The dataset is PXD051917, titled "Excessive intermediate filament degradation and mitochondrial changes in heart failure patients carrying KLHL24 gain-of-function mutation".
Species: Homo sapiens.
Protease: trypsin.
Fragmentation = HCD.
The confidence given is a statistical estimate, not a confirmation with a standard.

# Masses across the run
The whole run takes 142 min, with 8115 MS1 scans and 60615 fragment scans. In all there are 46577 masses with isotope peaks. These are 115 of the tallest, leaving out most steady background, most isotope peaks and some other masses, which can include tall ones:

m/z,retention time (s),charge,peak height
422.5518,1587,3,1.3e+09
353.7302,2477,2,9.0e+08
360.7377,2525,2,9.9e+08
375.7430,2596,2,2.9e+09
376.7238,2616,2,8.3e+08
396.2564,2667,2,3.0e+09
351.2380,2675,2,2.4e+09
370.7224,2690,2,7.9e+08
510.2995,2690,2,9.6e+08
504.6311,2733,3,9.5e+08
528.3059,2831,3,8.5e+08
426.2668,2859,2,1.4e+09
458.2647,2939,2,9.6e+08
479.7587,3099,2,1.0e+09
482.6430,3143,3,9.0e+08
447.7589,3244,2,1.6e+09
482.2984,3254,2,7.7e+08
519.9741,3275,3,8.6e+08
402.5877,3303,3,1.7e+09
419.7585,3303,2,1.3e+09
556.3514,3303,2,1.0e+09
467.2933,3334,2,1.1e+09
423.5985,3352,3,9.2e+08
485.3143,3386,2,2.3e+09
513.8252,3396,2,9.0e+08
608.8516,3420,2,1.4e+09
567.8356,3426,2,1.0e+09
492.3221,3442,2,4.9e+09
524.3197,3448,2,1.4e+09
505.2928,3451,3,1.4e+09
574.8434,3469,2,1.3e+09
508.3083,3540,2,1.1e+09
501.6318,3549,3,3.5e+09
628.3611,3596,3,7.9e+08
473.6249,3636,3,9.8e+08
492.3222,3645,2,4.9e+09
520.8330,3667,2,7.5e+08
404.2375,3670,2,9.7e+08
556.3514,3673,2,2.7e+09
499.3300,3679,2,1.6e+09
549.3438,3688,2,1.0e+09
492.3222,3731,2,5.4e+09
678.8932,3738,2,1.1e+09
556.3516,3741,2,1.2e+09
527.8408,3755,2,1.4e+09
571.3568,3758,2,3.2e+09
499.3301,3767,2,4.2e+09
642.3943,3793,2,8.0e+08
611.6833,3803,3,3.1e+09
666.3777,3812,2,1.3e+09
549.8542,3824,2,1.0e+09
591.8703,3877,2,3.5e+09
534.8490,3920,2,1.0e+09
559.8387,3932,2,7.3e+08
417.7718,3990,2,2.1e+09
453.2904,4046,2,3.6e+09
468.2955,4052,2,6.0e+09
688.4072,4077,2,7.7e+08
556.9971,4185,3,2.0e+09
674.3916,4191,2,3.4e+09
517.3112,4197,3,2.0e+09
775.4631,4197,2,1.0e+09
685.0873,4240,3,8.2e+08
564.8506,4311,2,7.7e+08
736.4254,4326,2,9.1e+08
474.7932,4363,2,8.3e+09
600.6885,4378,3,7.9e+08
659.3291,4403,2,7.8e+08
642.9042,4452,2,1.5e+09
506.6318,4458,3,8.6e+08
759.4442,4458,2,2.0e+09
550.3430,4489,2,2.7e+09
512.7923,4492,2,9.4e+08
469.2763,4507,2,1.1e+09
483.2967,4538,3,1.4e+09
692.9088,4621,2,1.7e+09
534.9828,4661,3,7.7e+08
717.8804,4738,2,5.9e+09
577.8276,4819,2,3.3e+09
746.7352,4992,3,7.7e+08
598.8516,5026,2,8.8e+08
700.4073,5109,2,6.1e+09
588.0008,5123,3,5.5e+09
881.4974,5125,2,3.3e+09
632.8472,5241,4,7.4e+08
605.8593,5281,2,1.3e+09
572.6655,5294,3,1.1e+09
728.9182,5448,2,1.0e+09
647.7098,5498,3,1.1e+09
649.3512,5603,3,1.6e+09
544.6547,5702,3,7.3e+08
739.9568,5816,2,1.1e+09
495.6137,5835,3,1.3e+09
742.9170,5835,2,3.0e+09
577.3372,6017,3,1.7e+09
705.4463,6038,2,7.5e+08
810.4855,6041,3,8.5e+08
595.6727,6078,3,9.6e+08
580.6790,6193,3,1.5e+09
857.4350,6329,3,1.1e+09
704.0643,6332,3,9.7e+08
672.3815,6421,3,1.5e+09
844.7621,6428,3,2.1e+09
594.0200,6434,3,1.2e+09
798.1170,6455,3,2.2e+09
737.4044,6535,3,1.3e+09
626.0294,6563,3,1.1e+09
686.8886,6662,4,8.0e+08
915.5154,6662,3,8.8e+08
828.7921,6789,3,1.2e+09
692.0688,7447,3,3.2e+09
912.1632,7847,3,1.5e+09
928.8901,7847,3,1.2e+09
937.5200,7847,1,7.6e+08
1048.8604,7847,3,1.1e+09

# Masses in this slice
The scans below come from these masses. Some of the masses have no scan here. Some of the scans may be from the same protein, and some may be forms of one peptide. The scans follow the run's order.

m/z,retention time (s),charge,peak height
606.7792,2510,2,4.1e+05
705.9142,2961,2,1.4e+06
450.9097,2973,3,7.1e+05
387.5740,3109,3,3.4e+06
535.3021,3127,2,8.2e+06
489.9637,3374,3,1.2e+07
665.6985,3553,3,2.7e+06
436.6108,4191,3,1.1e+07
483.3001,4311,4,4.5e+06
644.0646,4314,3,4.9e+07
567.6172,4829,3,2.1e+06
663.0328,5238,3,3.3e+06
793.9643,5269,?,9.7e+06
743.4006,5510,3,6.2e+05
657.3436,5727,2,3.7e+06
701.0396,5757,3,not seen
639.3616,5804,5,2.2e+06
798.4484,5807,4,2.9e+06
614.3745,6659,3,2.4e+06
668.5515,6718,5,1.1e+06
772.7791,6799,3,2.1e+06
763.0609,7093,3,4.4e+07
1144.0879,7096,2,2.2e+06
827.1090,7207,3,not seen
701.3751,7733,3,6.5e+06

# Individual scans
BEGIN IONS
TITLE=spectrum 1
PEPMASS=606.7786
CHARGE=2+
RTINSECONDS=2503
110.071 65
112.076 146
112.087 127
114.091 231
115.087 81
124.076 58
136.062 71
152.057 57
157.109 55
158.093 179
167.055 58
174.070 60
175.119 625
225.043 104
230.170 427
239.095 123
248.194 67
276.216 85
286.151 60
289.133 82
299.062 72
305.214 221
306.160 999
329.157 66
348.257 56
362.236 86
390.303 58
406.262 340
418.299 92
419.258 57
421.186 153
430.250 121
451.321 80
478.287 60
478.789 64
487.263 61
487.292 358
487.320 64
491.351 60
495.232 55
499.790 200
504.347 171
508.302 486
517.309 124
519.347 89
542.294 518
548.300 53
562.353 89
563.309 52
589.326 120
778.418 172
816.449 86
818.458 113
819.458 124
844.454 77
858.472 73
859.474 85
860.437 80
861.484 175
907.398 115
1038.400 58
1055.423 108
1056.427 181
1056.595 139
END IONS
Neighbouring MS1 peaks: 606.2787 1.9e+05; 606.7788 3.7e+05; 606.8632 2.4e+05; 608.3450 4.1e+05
Match: [TMTpro]-NEEDDMR
Est. probability: 0.98
Next best: -
Source protein: Nucleobindin-1 (NUCB1, Q02818)
Identified fragments: immonium R-NH3 (112.087), y1-H2O (157.109), y1-NH3 (158.093), y1 (175.119), y2-NH3 (289.133), tag ion (305.214), y2 (306.160), b1 (419.258), y3 (421.186), b2 (548.300), b5 (907.398)

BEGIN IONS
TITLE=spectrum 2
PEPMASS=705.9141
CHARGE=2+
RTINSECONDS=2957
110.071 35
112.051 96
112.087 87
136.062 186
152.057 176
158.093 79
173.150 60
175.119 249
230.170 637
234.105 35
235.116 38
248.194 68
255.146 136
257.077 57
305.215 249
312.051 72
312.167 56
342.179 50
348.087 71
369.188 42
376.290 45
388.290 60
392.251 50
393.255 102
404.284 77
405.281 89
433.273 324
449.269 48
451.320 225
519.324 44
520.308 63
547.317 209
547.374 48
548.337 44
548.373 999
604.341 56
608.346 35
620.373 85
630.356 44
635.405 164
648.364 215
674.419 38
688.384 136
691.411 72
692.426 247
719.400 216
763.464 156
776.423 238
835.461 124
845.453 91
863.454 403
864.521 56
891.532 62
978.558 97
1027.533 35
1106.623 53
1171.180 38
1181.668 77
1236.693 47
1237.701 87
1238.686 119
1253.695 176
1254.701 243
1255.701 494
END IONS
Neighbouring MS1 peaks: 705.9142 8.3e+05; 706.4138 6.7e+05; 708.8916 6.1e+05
Match: [TMTpro]-QNTAGSPK[TMTpro]
Est. probability: 0.99
Next best: -
Source protein: Partitioning defective 3 homolog (PARD3, Q8TEW0)
Identified fragments: tag ion (305.215), a1 (405.281), b1 (433.273), y1 (451.320), a2 (519.324), b2 (547.317), y2 (548.373), a3 (620.373), b3-H2O (630.356), y3 (635.405), b3 (648.364), y4-H2O (674.419), y4 (692.426), b4 (719.400), y5 (763.464), b5 (776.423), a6 (835.461), b6 (863.454), y7 (978.558)

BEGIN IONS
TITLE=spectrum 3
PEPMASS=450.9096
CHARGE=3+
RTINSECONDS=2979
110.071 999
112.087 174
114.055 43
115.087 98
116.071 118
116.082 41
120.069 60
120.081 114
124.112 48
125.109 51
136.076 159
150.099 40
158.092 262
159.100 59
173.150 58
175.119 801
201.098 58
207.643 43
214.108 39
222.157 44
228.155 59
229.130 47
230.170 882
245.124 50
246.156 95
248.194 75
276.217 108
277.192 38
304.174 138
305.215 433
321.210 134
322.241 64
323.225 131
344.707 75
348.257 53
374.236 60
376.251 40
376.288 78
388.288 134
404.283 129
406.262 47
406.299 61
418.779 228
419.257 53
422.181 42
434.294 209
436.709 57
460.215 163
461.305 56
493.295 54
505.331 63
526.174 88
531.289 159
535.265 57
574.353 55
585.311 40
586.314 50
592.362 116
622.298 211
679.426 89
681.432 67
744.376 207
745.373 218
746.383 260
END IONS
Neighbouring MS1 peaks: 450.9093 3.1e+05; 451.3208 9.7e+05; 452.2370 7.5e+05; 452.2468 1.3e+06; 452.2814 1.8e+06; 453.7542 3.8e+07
Match: [TMTpro]-VTSHSLSC[Carbamidomethyl]R
Est. probability: 0.99
Next best: -
Source protein: NUAK family SNF1-like kinase 1 (NUAK1, O60285)
Identified fragments: immonium H (110.071), immonium R-NH3 (112.087), y1-NH3 (158.092), y1 (175.119), tag ion (305.215), a1 (376.288), b1 (404.283), y3 (422.181), b2 (505.331), y4 (535.265), b3-H2O (574.353), b3 (592.362), y5 (622.298)

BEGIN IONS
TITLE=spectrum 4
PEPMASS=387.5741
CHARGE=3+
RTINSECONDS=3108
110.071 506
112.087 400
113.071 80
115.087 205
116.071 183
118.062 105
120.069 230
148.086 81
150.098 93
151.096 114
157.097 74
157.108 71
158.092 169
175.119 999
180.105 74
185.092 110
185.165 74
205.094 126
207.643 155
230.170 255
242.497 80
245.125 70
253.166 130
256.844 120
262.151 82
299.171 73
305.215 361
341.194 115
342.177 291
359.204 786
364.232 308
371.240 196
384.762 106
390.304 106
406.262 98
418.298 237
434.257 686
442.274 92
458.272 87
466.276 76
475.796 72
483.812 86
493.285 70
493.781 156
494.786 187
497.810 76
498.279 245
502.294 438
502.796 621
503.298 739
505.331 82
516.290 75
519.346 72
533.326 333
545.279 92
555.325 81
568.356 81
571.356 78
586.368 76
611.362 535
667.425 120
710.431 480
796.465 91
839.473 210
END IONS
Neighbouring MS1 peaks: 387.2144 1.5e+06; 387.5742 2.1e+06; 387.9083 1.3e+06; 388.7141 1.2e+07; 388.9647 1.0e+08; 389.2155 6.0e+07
Match: [TMTpro]-EVLRPSR
Est. probability: 0.99
Next best: -
Source protein: Probable RNA polymerase II nuclear localization protein SLC7A6OS (SLC7A6OS, Q96CW6)
Identified fragments: immonium R-NH3 (112.087), internal PS-CO (157.097), y1-H2O (157.108), y1-NH3 (158.092), y1 (175.119), y3++ (180.105), internal PS (185.092), y2-NH3 (245.125), y2 (262.151), tag ion (305.215), y3-H2O (341.194), y3-NH3 (342.177), y3 (359.204), y6++ (364.232), a1 (406.262), b1 (434.257), y4-NH3 (498.279), a2 (505.331), b2 (533.326), y5-NH3 (611.362), y6-NH3 (710.431)

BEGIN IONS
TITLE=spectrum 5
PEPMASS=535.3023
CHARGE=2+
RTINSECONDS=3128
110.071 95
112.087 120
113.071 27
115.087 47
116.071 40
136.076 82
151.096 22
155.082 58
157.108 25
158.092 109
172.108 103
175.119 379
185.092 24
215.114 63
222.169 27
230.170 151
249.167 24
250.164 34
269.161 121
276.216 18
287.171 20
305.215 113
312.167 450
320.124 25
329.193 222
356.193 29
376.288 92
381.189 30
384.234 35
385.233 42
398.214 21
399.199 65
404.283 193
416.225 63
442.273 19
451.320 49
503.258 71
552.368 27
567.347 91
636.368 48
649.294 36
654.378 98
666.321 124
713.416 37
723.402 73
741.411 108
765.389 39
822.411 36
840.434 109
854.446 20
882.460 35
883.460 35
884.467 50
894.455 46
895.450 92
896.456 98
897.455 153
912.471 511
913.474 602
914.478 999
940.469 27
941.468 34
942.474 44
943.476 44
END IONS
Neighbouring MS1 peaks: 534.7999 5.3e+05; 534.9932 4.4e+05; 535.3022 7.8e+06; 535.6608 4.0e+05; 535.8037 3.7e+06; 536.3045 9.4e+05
Match: [TMTpro]-VYSSPGR
Est. probability: 0.99
Next best: -
Source protein: Tripeptidyl-peptidase 1 (TPP1, O14773)
Identified fragments: immonium R-NH3 (112.087), immonium Y (136.076), y1-H2O (157.108), y1-NH3 (158.092), y1 (175.119), y2-NH3 (215.114), tag ion (305.215), y3-NH3 (312.167), y3 (329.193), a1 (376.288), y4-H2O (398.214), y4-NH3 (399.199), b1 (404.283), y4 (416.225), y5 (503.258), b2 (567.347), b3-H2O (636.368), y6-NH3 (649.294), b3 (654.378), y6 (666.321), a4 (713.416), b4-H2O (723.402), b4 (741.411)

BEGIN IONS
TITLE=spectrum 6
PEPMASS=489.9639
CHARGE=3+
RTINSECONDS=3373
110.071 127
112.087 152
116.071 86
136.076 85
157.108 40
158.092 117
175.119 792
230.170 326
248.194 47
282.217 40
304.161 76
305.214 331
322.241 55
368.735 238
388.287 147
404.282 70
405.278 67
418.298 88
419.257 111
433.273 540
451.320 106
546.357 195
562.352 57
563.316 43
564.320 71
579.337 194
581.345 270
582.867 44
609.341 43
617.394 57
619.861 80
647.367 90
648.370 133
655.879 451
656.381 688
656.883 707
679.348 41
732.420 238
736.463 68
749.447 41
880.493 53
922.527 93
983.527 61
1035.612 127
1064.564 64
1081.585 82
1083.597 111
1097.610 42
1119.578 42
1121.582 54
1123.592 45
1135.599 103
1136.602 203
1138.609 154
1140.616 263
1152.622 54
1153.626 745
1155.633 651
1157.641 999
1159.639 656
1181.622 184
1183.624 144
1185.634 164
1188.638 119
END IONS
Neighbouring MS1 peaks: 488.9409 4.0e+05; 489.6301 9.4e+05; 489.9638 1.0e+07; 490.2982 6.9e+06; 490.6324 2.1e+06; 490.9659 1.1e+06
Match: [TMTpro]-QLADK[TMTpro]ER
Est. probability: 0.90
Next best: [TMTpro]-IQADK[TMTpro]ER (0.10)
More than one sequence is compatible with the scan.
Source protein: Cytosolic iron-sulfur assembly component 2B (CIAO2B, Q9Y3D0)
Identified fragments (best match): immonium R-NH3 (112.087), y1-H2O (157.108), y1-NH3 (158.092), y1 (175.119), y2 (304.161), tag ion (305.214), y3++ (368.735), a1 (405.278), b1 (433.273), b2 (546.357), b5++ (582.867), b3 (617.394), b4 (732.420), y3 (736.463), y5 (922.527), y6 (1035.612)

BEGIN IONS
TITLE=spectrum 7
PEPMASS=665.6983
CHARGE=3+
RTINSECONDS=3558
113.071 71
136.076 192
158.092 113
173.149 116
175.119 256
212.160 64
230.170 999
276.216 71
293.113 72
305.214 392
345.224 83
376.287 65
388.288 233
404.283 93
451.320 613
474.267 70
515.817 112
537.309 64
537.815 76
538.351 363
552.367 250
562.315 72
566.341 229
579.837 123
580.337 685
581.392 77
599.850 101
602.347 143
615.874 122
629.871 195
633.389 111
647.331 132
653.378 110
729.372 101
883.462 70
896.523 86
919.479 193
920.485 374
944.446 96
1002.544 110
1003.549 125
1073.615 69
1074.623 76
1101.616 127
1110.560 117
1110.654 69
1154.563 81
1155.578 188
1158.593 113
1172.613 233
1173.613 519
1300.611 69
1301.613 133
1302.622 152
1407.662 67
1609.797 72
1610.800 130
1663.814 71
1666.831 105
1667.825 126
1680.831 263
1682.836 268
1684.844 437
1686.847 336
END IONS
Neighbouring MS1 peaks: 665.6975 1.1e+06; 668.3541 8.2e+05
Match: [TMTpro]-GK[TMTpro]QEC[Carbamidomethyl]MDSK[TMTpro]
Est. probability: 0.90
Next best: -
Source protein: Heat shock factor protein 1 (HSF1, Q00613)
Identified fragments: tag ion (305.214), y1 (451.320), y2 (538.351), y3 (653.378), b7++ (729.372), y5 (944.446)

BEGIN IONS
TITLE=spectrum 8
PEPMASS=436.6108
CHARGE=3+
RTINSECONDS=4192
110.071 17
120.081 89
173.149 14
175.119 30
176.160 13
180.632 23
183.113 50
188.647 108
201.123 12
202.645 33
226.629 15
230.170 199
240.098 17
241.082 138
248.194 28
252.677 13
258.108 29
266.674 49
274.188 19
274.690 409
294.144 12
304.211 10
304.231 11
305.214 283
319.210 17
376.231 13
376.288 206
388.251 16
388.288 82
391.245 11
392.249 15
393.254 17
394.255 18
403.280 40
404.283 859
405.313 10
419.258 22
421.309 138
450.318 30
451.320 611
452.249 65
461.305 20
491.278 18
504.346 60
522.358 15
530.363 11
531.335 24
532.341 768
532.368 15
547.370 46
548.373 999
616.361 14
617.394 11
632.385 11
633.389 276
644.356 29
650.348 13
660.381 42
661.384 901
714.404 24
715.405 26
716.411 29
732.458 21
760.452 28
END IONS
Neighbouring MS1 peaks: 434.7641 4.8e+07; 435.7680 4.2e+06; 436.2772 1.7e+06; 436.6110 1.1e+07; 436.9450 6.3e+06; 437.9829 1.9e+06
Match: none found

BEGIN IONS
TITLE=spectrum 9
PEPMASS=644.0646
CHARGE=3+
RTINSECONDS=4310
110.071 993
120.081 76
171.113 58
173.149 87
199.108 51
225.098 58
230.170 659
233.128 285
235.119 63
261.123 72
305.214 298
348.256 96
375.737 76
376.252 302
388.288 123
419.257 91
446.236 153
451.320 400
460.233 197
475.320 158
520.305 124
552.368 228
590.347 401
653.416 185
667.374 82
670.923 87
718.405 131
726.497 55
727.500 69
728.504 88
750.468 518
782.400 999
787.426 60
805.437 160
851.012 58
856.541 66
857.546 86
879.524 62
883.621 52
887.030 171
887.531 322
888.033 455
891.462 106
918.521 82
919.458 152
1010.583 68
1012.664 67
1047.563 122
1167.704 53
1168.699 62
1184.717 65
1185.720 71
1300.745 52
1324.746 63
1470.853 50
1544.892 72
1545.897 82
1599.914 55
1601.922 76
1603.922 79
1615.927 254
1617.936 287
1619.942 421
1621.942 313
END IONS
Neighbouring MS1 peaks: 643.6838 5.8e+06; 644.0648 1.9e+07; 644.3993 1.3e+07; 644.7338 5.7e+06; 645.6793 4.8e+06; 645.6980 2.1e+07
Match: [TMTpro]-AVDQSIEK[TMTpro]K[TMTpro]
Est. probability: 0.99
Next best: -
Source protein: Lysosome membrane protein 2 (SCARB2, Q14108)
Identified fragments: tag ion (305.214), a1 (348.256), b1 (376.252), y1 (451.320), b2 (475.320), b3 (590.347), y6++ (670.923), b4 (718.405), b5-H2O (787.426), b5 (805.437), y2 (883.621), b6 (918.521), y3 (1012.664), b7 (1047.563)
Probable second peptide in the scan: [TMTpro]-NTFDHPYPTTK[TMTpro] (3+), giving b2 (520.305), y2 (552.368), y3 (653.416), b3 (667.374), y4 (750.468), b4 (782.400), b5 (919.458), y6 (1010.583)

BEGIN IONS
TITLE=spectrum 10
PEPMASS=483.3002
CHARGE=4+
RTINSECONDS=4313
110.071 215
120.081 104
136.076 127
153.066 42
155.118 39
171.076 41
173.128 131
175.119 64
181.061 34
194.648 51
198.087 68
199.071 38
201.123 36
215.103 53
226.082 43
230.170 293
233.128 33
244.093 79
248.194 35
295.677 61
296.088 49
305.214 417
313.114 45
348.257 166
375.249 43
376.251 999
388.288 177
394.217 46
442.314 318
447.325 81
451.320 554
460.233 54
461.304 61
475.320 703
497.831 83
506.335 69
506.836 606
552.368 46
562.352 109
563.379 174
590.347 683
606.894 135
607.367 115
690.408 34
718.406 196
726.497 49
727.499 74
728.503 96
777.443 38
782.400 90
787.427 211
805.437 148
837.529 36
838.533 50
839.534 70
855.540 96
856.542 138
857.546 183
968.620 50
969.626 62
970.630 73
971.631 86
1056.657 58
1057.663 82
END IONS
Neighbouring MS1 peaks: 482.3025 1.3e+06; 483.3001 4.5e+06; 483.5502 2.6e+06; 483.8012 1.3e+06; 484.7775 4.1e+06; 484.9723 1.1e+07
Same neutral mass as scan 9, in a different charge state and at about the same time. The peaks in common include that scan's b1, b2, b3, b4, b5 and y1.
Match: [TMTpro]-AVDQSIEK[TMTpro]K[TMTpro]
Est. probability: 0.99
Next best: -
Source protein: Lysosome membrane protein 2 (SCARB2, Q14108)
Identified fragments: internal SI-CO (173.128), internal SI (201.123), internal VD (215.103), internal DQ (244.093), tag ion (305.214), a1 (348.257), b1 (376.251), y2++ (442.314), a2 (447.325), y1 (451.320), b2 (475.320), y3-H2O++ (497.831), y3++ (506.836), a3 (562.352), y4++ (563.379), b3 (590.347), y5++ (606.894), a4 (690.408), b4 (718.406), a5 (777.443), b5-H2O (787.427), b5 (805.437)

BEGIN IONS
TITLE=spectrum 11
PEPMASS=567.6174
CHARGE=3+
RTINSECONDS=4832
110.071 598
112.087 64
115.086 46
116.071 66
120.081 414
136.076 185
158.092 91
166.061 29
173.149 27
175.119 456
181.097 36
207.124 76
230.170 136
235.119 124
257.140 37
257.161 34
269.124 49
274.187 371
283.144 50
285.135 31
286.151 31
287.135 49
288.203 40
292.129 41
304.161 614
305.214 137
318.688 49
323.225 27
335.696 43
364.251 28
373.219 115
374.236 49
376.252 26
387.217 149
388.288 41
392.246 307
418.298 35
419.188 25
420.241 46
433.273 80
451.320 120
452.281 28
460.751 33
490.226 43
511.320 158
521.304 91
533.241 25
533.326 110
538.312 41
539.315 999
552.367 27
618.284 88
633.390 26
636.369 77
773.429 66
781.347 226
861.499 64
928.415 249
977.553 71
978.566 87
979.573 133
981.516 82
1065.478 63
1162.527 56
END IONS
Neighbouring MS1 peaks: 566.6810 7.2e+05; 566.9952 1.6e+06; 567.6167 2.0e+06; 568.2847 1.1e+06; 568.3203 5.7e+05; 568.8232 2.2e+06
Match: [TMTpro]-SFPHFYQADER
Est. probability: 0.99
Next best: -
Source protein: Lysosome membrane protein 2 (SCARB2, Q14108)
Identified fragments: immonium H (110.071), immonium R-NH3 (112.087), immonium F (120.081), immonium Y (136.076), y1-NH3 (158.092), y1 (175.119), internal PH-CO (207.124), internal PH (235.119), internal HF-CO (257.140), internal HF (285.135), y2-H2O (286.151), y2-NH3 (287.135), internal YQ (292.129), y2 (304.161), tag ion (305.214), a1 (364.251), b4++ (387.217), b1 (392.246), y3 (419.188), b5++ (460.751), y4 (490.226), a2 (511.320), b2-H2O (521.304), y8++ (533.241), b2 (539.315), y5 (618.284), b3 (636.369), b4 (773.429), y6 (781.347), y7 (928.415), y8 (1065.478), y9 (1162.527)

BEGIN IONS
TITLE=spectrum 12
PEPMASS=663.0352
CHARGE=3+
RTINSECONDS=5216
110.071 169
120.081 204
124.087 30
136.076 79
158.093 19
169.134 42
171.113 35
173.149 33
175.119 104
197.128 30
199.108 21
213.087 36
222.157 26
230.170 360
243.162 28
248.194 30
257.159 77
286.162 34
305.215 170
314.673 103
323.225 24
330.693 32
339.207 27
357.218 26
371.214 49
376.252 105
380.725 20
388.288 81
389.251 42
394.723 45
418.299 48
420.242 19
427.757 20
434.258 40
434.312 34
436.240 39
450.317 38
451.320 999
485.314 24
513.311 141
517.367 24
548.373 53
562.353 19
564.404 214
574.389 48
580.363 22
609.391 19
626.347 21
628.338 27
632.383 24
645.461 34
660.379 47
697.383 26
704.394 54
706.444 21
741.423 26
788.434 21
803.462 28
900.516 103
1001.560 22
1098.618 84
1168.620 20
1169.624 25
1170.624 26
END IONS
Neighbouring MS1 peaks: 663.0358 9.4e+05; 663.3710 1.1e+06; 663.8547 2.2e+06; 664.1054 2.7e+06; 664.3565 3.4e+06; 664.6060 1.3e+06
Match: [TMTpro]-AHFQTPTPVVTDTLR
Est. probability: 0.99
Next best: -
Source protein: Isoform 5 of Autophagy-related protein 13 (ATG13, O75143-5)
Identified fragments: immonium H (110.071), immonium F (120.081), y1-NH3 (158.093), y1 (175.119), b2++ (257.159), tag ion (305.215), b3++ (330.693), b1 (376.252), y3 (389.251), b4++ (394.723), b5-H2O++ (436.240), a2 (485.314), b2 (513.311), a3 (632.383), b3 (660.379), y6 (704.394), b4 (788.434), y7 (803.462), y8 (900.516), y9 (1001.560), y10 (1098.618)

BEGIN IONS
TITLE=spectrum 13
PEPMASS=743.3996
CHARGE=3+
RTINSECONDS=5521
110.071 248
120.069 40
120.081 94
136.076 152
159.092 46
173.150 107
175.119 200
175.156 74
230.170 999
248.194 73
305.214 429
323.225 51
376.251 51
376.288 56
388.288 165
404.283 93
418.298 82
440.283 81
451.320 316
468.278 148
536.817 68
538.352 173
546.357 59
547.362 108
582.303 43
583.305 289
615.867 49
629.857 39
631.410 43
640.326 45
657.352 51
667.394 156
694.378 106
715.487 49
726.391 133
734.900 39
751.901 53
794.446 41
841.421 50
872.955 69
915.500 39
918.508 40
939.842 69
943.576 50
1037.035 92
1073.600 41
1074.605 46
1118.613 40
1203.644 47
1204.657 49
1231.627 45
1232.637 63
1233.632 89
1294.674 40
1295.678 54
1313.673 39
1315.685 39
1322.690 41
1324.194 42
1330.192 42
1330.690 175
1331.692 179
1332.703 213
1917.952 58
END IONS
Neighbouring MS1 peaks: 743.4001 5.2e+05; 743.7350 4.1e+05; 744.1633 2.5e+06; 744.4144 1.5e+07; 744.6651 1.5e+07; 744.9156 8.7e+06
Match: [TMTpro]-VTGYDK[TMTpro]DDYLFQR
Est. probability: 0.90
Next best: -
Source protein: Hemicentin-1 (HMCN1, Q96RW7)
Identified fragments: immonium F (120.081), immonium Y (136.076), y1 (175.119), tag ion (305.214), a1 (376.288), b1 (404.283), y5 (726.391), b8++ (751.901), y6 (841.421)

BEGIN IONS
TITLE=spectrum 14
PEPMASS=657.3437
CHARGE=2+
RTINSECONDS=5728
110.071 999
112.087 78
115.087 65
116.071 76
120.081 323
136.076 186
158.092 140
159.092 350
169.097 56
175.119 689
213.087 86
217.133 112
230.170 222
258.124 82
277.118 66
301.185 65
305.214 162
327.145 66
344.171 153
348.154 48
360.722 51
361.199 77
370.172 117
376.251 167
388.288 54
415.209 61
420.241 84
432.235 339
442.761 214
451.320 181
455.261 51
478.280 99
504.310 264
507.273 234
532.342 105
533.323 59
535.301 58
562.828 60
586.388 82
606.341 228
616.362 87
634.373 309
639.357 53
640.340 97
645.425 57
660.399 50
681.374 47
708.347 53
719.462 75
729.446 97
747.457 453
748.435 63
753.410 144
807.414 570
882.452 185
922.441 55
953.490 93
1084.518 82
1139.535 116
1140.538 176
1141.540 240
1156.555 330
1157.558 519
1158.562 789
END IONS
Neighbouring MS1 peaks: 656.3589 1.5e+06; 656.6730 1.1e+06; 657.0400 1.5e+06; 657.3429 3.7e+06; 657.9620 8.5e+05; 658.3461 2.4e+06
Match: [TMTpro]-SDVFEAWR
Est. probability: 0.99
Next best: -
Source protein: Alpha-N-acetylglucosaminidase (NAGLU, P54802)
Identified fragments: immonium R-NH3 (112.087), immonium F (120.081), y1-NH3 (158.092), immonium W (159.092), y1 (175.119), tag ion (305.214), y2-NH3 (344.171), internal FEA (348.154), y2 (361.199), y3-NH3 (415.209), y3 (432.235), b2 (507.273), b3 (606.341), y5 (708.347), b4 (753.410), y6 (807.414), b5 (882.452), y7 (922.441), b6 (953.490)

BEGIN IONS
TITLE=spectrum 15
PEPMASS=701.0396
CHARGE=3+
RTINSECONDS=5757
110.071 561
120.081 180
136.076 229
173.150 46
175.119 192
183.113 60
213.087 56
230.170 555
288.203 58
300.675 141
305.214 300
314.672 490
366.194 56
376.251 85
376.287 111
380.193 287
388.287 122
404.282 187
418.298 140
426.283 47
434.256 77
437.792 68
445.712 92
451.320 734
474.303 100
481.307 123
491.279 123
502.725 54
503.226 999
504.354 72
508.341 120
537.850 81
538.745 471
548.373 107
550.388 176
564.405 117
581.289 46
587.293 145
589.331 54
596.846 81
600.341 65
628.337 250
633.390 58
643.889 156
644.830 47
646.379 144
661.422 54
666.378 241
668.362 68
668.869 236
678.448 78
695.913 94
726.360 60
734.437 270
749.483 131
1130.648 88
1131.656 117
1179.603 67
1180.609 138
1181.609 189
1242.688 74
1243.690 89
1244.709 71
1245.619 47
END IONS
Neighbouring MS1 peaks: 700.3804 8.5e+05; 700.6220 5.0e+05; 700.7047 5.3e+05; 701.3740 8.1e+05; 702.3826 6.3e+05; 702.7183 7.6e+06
Match: [TMTpro]-EGHMMDALYAQVK[TMTpro]
Est. probability: 0.99
Next best: -
Source protein: Partitioning defective 3 homolog (PARD3, Q8TEW0)
Identified fragments: immonium H (110.071), immonium Y (136.076), tag ion (305.214), b3++ (314.672), b4++ (380.193), b1 (434.256), b5++ (445.712), y1 (451.320), b2 (491.279), b6++ (503.226), b7++ (538.745), y2 (550.388), a3 (600.341), b3 (628.337), y3-NH3 (661.422), y3 (678.448), y4 (749.483)

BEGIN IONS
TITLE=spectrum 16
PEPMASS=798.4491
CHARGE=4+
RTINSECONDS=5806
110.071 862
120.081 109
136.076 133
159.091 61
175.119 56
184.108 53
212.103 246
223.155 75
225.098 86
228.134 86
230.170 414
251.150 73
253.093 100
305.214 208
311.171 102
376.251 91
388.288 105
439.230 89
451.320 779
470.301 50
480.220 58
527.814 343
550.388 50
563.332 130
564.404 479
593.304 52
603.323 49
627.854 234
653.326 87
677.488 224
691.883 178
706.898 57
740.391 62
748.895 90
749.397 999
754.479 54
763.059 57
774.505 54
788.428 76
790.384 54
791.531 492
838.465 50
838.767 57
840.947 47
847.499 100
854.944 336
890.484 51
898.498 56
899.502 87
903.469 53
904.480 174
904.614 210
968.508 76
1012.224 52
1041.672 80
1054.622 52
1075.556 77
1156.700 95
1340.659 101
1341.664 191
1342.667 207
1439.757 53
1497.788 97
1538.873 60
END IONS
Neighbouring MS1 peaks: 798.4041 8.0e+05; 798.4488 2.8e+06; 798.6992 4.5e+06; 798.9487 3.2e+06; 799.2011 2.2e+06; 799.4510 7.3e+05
Match: [TMTpro]-AK[TMTpro]MDAEQDPNVQVDHLNLLK[TMTpro]
Est. probability: 0.99
Next best: -
Source protein: Nucleobindin-1 (NUCB1, Q02818)
Identified fragments: immonium H (110.071), internal PN-CO (184.108), internal PN (212.103), internal HL-CO (223.155), internal DH-CO (225.098), internal VQ (228.134), internal HL (251.150), internal DH (253.093), tag ion (305.214), internal PNV (311.171), b1 (376.251), internal PNVQ (439.230), y1 (451.320), b3++ (470.301), internal QVDH (480.220), b4++ (527.814), b5++ (563.332), y2 (564.404), b6++ (627.854), internal PNVQVD (653.326), y3 (677.488), b7++ (691.883), b8-H2O++ (740.391), b8++ (749.397), b15+++ (763.059), y4-NH3 (774.505), y4 (791.531), b17+++ (838.767), y12++ (847.499), b10++ (854.944), b11++ (904.480), y5 (904.614), b12++ (968.508), y6 (1041.672), b4 (1054.622), b14++ (1075.556), y7 (1156.700), b8 (1497.788)

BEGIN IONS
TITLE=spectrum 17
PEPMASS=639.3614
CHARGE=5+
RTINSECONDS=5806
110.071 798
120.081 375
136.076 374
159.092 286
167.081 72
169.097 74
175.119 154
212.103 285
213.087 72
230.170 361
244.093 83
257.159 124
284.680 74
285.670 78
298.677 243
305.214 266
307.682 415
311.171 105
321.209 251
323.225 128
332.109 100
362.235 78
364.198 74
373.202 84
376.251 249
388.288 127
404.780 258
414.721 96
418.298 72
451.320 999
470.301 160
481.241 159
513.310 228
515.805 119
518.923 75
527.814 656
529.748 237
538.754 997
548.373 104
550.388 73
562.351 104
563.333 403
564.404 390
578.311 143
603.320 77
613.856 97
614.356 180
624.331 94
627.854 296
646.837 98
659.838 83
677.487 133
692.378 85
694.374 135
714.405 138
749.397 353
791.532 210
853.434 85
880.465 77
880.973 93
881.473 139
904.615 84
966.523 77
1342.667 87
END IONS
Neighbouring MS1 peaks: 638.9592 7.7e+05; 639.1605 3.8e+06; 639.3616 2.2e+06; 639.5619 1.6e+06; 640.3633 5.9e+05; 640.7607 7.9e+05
Match: [TMTpro]-AK[TMTpro]MDAEQDPNVQVDHLNLLK[TMTpro] as its M+2 isotope
Est. probability: 0.99
Next best: -
Source protein: Nucleobindin-1 (NUCB1, Q02818)
Identified fragments: immonium H (110.071), tag ion (305.214), internal PNV (311.171), b1 (376.251), b2++ (404.780), y1 (451.320), b3++ (470.301), b4++ (527.814), b5++ (563.333), y2 (564.404), b6++ (627.854), y3 (677.487), b8++ (749.397), y4 (791.532), y5 (904.615)

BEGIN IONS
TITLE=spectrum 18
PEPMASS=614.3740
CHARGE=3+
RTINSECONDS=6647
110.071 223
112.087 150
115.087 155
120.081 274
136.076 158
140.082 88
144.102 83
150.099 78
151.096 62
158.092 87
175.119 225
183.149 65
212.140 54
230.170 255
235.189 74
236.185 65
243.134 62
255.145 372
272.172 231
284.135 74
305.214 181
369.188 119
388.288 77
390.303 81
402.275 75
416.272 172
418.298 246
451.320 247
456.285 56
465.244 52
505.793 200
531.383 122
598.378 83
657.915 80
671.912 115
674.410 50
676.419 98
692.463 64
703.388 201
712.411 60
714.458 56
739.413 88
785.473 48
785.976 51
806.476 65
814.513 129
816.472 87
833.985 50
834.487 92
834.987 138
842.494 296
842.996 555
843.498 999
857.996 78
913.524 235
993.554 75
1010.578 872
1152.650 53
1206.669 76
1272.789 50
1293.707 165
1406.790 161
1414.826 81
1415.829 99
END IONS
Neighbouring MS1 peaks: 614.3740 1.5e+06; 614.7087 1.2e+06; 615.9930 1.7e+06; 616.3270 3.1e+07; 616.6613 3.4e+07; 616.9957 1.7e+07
Match: [TMTpro]-ILSGRPPLGFLNPR
Est. probability: 0.99
Next best: -
Source protein: Tripeptidyl-peptidase 1 (TPP1, O14773)
Identified fragments: immonium R-NH3 (112.087), immonium F (120.081), y1-NH3 (158.092), y1 (175.119), y2-NH3 (255.145), y2 (272.172), tag ion (305.214), y3-NH3 (369.188), a1 (390.303), b5++ (416.272), b1 (418.298), b6-NH3++ (456.285), y9++ (505.793), b2 (531.383), b9++ (598.378), b10++ (671.912), y6 (703.388), y13++ (712.411), b12++ (785.473), b12++ isotope (785.976), b5-NH3 (814.513), y7 (816.472), y8 (913.524), y9-NH3 (993.554), y9 (1010.578), y11-NH3 (1206.669), y12-NH3 (1293.707), y13-NH3 (1406.790)

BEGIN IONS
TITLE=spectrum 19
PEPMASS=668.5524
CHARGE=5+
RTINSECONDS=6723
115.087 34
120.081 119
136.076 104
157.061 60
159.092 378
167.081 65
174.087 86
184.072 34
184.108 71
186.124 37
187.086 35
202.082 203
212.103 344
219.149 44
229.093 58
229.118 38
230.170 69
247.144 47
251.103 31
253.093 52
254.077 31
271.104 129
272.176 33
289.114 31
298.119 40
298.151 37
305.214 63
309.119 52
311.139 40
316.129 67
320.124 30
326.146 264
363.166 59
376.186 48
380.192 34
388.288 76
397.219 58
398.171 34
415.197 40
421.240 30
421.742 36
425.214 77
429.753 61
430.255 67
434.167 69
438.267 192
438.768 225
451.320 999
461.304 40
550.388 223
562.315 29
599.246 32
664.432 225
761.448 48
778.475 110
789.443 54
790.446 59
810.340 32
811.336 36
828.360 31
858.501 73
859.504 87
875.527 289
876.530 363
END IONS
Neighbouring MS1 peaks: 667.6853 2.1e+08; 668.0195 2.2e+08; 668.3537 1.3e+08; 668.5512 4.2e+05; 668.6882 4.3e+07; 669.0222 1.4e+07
Match: no confident match

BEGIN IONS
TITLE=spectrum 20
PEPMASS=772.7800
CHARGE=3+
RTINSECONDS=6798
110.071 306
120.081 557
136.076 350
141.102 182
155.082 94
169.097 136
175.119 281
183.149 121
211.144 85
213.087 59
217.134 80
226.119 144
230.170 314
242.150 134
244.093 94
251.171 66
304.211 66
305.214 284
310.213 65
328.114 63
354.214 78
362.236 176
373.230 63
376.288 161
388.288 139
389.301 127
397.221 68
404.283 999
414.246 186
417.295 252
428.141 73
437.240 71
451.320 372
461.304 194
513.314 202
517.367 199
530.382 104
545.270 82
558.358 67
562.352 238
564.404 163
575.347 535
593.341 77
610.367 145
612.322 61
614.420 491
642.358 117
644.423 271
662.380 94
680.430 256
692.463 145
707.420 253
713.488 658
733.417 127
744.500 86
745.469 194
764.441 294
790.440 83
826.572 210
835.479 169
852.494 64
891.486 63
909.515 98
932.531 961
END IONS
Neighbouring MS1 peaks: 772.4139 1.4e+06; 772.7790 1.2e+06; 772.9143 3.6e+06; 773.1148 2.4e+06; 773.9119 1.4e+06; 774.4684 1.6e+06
Match: [TMTpro]-VPIVIQDDSLPAGPPPQIR
Est. probability: 0.99
Next best: -
Source protein: SUZ RNA-binding domain-containing (SZRD1, Q7Z422)
Identified fragments: y1 (175.119), internal PAG (226.119), tag ion (305.214), internal PIV (310.213), y6++ (354.214), a1 (376.288), b1 (404.283), y4 (513.314), y5-NH3 (593.341), y5 (610.367), b3 (614.420), y6 (707.420), b4 (713.488), y7 (764.441), b5 (826.572), y8 (835.479), y9 (932.531)
Probable second peptide in the scan: [TMTpro]-VSNGAGTM[Oxidation]SVSLVADENPFAQGALK[TMTpro] (4+), giving y1 (451.320), y2 (564.404), b4 (662.380), y4 (692.463), b5 (733.417), b6 (790.440), b7 (891.486)

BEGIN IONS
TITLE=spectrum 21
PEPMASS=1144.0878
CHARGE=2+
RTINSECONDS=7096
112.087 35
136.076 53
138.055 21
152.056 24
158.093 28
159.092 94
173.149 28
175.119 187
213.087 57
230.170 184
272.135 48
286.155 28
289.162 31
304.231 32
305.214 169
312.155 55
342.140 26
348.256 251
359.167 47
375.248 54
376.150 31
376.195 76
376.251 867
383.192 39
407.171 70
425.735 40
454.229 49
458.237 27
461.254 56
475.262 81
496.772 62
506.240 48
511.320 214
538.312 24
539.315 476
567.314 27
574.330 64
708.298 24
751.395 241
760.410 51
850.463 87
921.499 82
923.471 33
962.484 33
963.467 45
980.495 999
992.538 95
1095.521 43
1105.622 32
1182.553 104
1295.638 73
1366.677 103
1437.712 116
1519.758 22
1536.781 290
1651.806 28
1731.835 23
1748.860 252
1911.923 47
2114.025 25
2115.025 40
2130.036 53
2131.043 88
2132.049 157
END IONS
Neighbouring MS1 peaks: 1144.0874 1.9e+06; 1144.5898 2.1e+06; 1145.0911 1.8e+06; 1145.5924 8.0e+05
Match: [TMTpro]-AYPDVAALSDGYWVVSNR
Est. probability: 0.99
Next best: -
Source protein: Tripeptidyl-peptidase 1 (TPP1, O14773)
Identified fragments: immonium R-NH3 (112.087), immonium Y (136.076), y1-NH3 (158.093), immonium W (159.092), y1 (175.119), internal PD (213.087), y2-NH3 (272.135), internal WV (286.155), y2 (289.162), tag ion (305.214), internal PDV (312.155), a1 (348.256), y3-NH3 (359.167), internal YPD (376.150), y3 (376.195), b1 (376.251), internal PDVA (383.192), internal GYW (407.171), internal PDVAA (454.229), y4-NH3 (458.237), y4 (475.262), internal GYWV (506.240), a2 (511.320), b2 (539.315), internal PDVAAL (567.314), y5 (574.330), b4 (751.395), y6 (760.410), b5 (850.463), b6 (921.499), y7 (923.471), y8-H2O (962.484), y8-NH3 (963.467), y8 (980.495), b7 (992.538), y9 (1095.521), b8 (1105.622), y10 (1182.553), y11 (1295.638), y12 (1366.677), y13 (1437.712), y14-NH3 (1519.758), y14 (1536.781), y15 (1651.806), y16-NH3 (1731.835), y16 (1748.860), y17 (1911.923)

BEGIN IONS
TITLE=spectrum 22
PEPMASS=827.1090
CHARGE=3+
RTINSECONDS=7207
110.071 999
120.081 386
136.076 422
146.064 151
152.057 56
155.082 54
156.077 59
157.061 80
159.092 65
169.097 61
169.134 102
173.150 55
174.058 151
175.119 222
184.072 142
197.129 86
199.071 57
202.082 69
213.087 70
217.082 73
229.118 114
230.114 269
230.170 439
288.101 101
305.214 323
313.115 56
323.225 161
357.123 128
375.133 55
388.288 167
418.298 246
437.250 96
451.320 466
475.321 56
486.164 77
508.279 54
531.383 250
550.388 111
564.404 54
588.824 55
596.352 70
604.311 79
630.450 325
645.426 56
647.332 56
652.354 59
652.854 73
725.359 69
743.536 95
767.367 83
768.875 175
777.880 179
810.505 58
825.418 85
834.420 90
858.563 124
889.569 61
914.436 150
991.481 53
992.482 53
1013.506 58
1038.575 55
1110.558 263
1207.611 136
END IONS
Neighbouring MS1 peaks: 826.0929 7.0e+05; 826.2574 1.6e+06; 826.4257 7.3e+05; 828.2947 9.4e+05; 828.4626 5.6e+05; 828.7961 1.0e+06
Match: [TMTpro]-ILVIDANDNPPVFSQDVYR
Est. probability: 0.99
Next best: -
Source protein: Protocadherin gamma-B7 (PCDHGB7, Q9Y5F8)
Identified fragments: immonium F (120.081), immonium Y (136.076), y1 (175.119), tag ion (305.214), b1 (418.298), y3 (437.250), b2 (531.383), y10++ (604.311), b3 (630.450), b4 (743.536), y6 (767.367), b5 (858.563), y7 (914.436), y8 (1013.506), y9 (1110.558), y10 (1207.611)

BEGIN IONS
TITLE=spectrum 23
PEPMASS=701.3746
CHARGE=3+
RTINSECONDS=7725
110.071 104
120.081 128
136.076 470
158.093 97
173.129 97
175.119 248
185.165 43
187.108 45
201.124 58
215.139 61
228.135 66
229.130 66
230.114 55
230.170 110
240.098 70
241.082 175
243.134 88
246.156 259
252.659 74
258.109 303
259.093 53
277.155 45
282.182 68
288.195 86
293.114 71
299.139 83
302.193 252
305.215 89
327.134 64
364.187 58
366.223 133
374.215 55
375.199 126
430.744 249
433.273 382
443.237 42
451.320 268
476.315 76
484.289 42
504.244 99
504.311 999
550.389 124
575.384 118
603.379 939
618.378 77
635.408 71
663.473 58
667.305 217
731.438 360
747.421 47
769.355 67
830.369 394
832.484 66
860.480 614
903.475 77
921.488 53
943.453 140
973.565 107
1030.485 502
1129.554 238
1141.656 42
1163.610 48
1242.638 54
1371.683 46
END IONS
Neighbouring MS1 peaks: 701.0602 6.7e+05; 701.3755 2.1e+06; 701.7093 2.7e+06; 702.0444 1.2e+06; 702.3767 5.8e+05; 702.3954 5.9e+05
Match: [TMTpro]-QAVQELVSLYYEEAR
Est. probability: 0.99
Next best: -
Source protein: Alpha-N-acetylglucosaminidase (NAGLU, P54802)
Identified fragments: immonium Y (136.076), y1-NH3 (158.093), internal SL-CO (173.129), y1 (175.119), internal VS (187.108), internal SL (201.124), internal EL-CO (215.139), internal VQ (228.135), y2-NH3 (229.130), internal QE-CO (230.114), internal QE-H2O (240.098), internal EE-H2O (241.082), internal EL (243.134), y2 (246.156), internal QE (258.109), internal EE (259.093), internal LY (277.155), internal YE (293.114), internal YY-CO (299.139), tag ion (305.215), internal YY (327.134), internal SLY (364.187), y3 (375.199), b1 (433.273), a2 (476.315), y4 (504.244), b2 (504.311), a3 (575.384), b3 (603.379), y5 (667.305), b4 (731.438), y6 (830.369), a5 (832.484), b5 (860.480), y7 (943.453), b6 (973.565), y8 (1030.485), y9 (1129.554), b8-H2O (1141.656), y10 (1242.638), y11 (1371.683)
Probable second peptide in the scan: [TMTpro]-EALESSLELYLVK[TMTpro] (3+), giving y1 (451.320), y2 (550.389), b3 (618.378), y3 (663.473), b4 (747.421), b6 (921.488), b8 (1163.610)

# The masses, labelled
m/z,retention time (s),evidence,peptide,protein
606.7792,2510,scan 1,[TMTpro]-NEEDDMR,NUCB1
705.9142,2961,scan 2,[TMTpro]-QNTAGSPK[TMTpro],PARD3
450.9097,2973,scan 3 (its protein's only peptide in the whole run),[TMTpro]-VTSHSLSC[Carbamidomethyl]R,NUAK1 (rests on one peptide)
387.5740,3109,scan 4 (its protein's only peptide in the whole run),[TMTpro]-EVLRPSR,SLC7A6OS (rests on one peptide)
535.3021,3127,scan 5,[TMTpro]-VYSSPGR,TPP1
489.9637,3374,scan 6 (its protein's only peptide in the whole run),[TMTpro]-QLADK[TMTpro]ER,CIAO2B (rests on one peptide)
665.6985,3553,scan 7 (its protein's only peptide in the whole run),[TMTpro]-GK[TMTpro]QEC[Carbamidomethyl]MDSK[TMTpro],HSF1 (rests on one peptide)
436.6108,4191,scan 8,no label,-
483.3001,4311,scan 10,[TMTpro]-AVDQSIEK[TMTpro]K[TMTpro],SCARB2
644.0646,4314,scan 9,[TMTpro]-AVDQSIEK[TMTpro]K[TMTpro],SCARB2
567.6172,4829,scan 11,[TMTpro]-SFPHFYQADER,SCARB2
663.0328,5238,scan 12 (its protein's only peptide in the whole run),[TMTpro]-AHFQTPTPVVTDTLR,ATG13 (rests on one peptide)
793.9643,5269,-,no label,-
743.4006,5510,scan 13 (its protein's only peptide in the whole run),[TMTpro]-VTGYDK[TMTpro]DDYLFQR,HMCN1 (rests on one peptide)
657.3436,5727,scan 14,[TMTpro]-SDVFEAWR,NAGLU
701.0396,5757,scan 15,[TMTpro]-EGHMMDALYAQVK[TMTpro],PARD3
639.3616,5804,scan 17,[TMTpro]-AK[TMTpro]MDAEQDPNVQVDHLNLLK[TMTpro] as its M+2 isotope,NUCB1
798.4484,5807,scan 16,[TMTpro]-AK[TMTpro]MDAEQDPNVQVDHLNLLK[TMTpro],NUCB1
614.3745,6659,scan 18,[TMTpro]-ILSGRPPLGFLNPR,TPP1
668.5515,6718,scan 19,no label,-
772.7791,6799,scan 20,[TMTpro]-VPIVIQDDSLPAGPPPQIR,SZRD1
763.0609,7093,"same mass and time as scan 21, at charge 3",[TMTpro]-AYPDVAALSDGYWVVSNR,TPP1
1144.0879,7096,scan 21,[TMTpro]-AYPDVAALSDGYWVVSNR,TPP1
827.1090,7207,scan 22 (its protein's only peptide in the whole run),[TMTpro]-ILVIDANDNPPVFSQDVYR,PCDHGB7 (rests on one peptide)
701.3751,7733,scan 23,[TMTpro]-QAVQELVSLYYEEAR,NAGLU

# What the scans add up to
- Scans 1, 16 and 17: 2 peptides of Nucleobindin-1 (NUCB1, Q02818). These scans cover residues 117-136 and 281-287 of its 461 residues.
- Scans 2 and 15: 2 peptides of Partitioning defective 3 homolog (PARD3, Q8TEW0). These scans cover residues 182-189 and 1119-1131 of its 1356 residues.
- Scans 5, 18 and 21: 3 peptides of Tripeptidyl-peptidase 1 (TPP1, O14773). These scans cover residues 291-297, 448-465 and 493-506 of its 563 residues.
- Scans 9, 10 and 11: 2 peptides of Lysosome membrane protein 2 (SCARB2, Q14108). These scans cover residues 32-40 and 338-348 of its 478 residues.
- Scans 14 and 23: 2 peptides of Alpha-N-acetylglucosaminidase (NAGLU, P54802). These scans cover residues 534-541 and 566-580 of its 743 residues.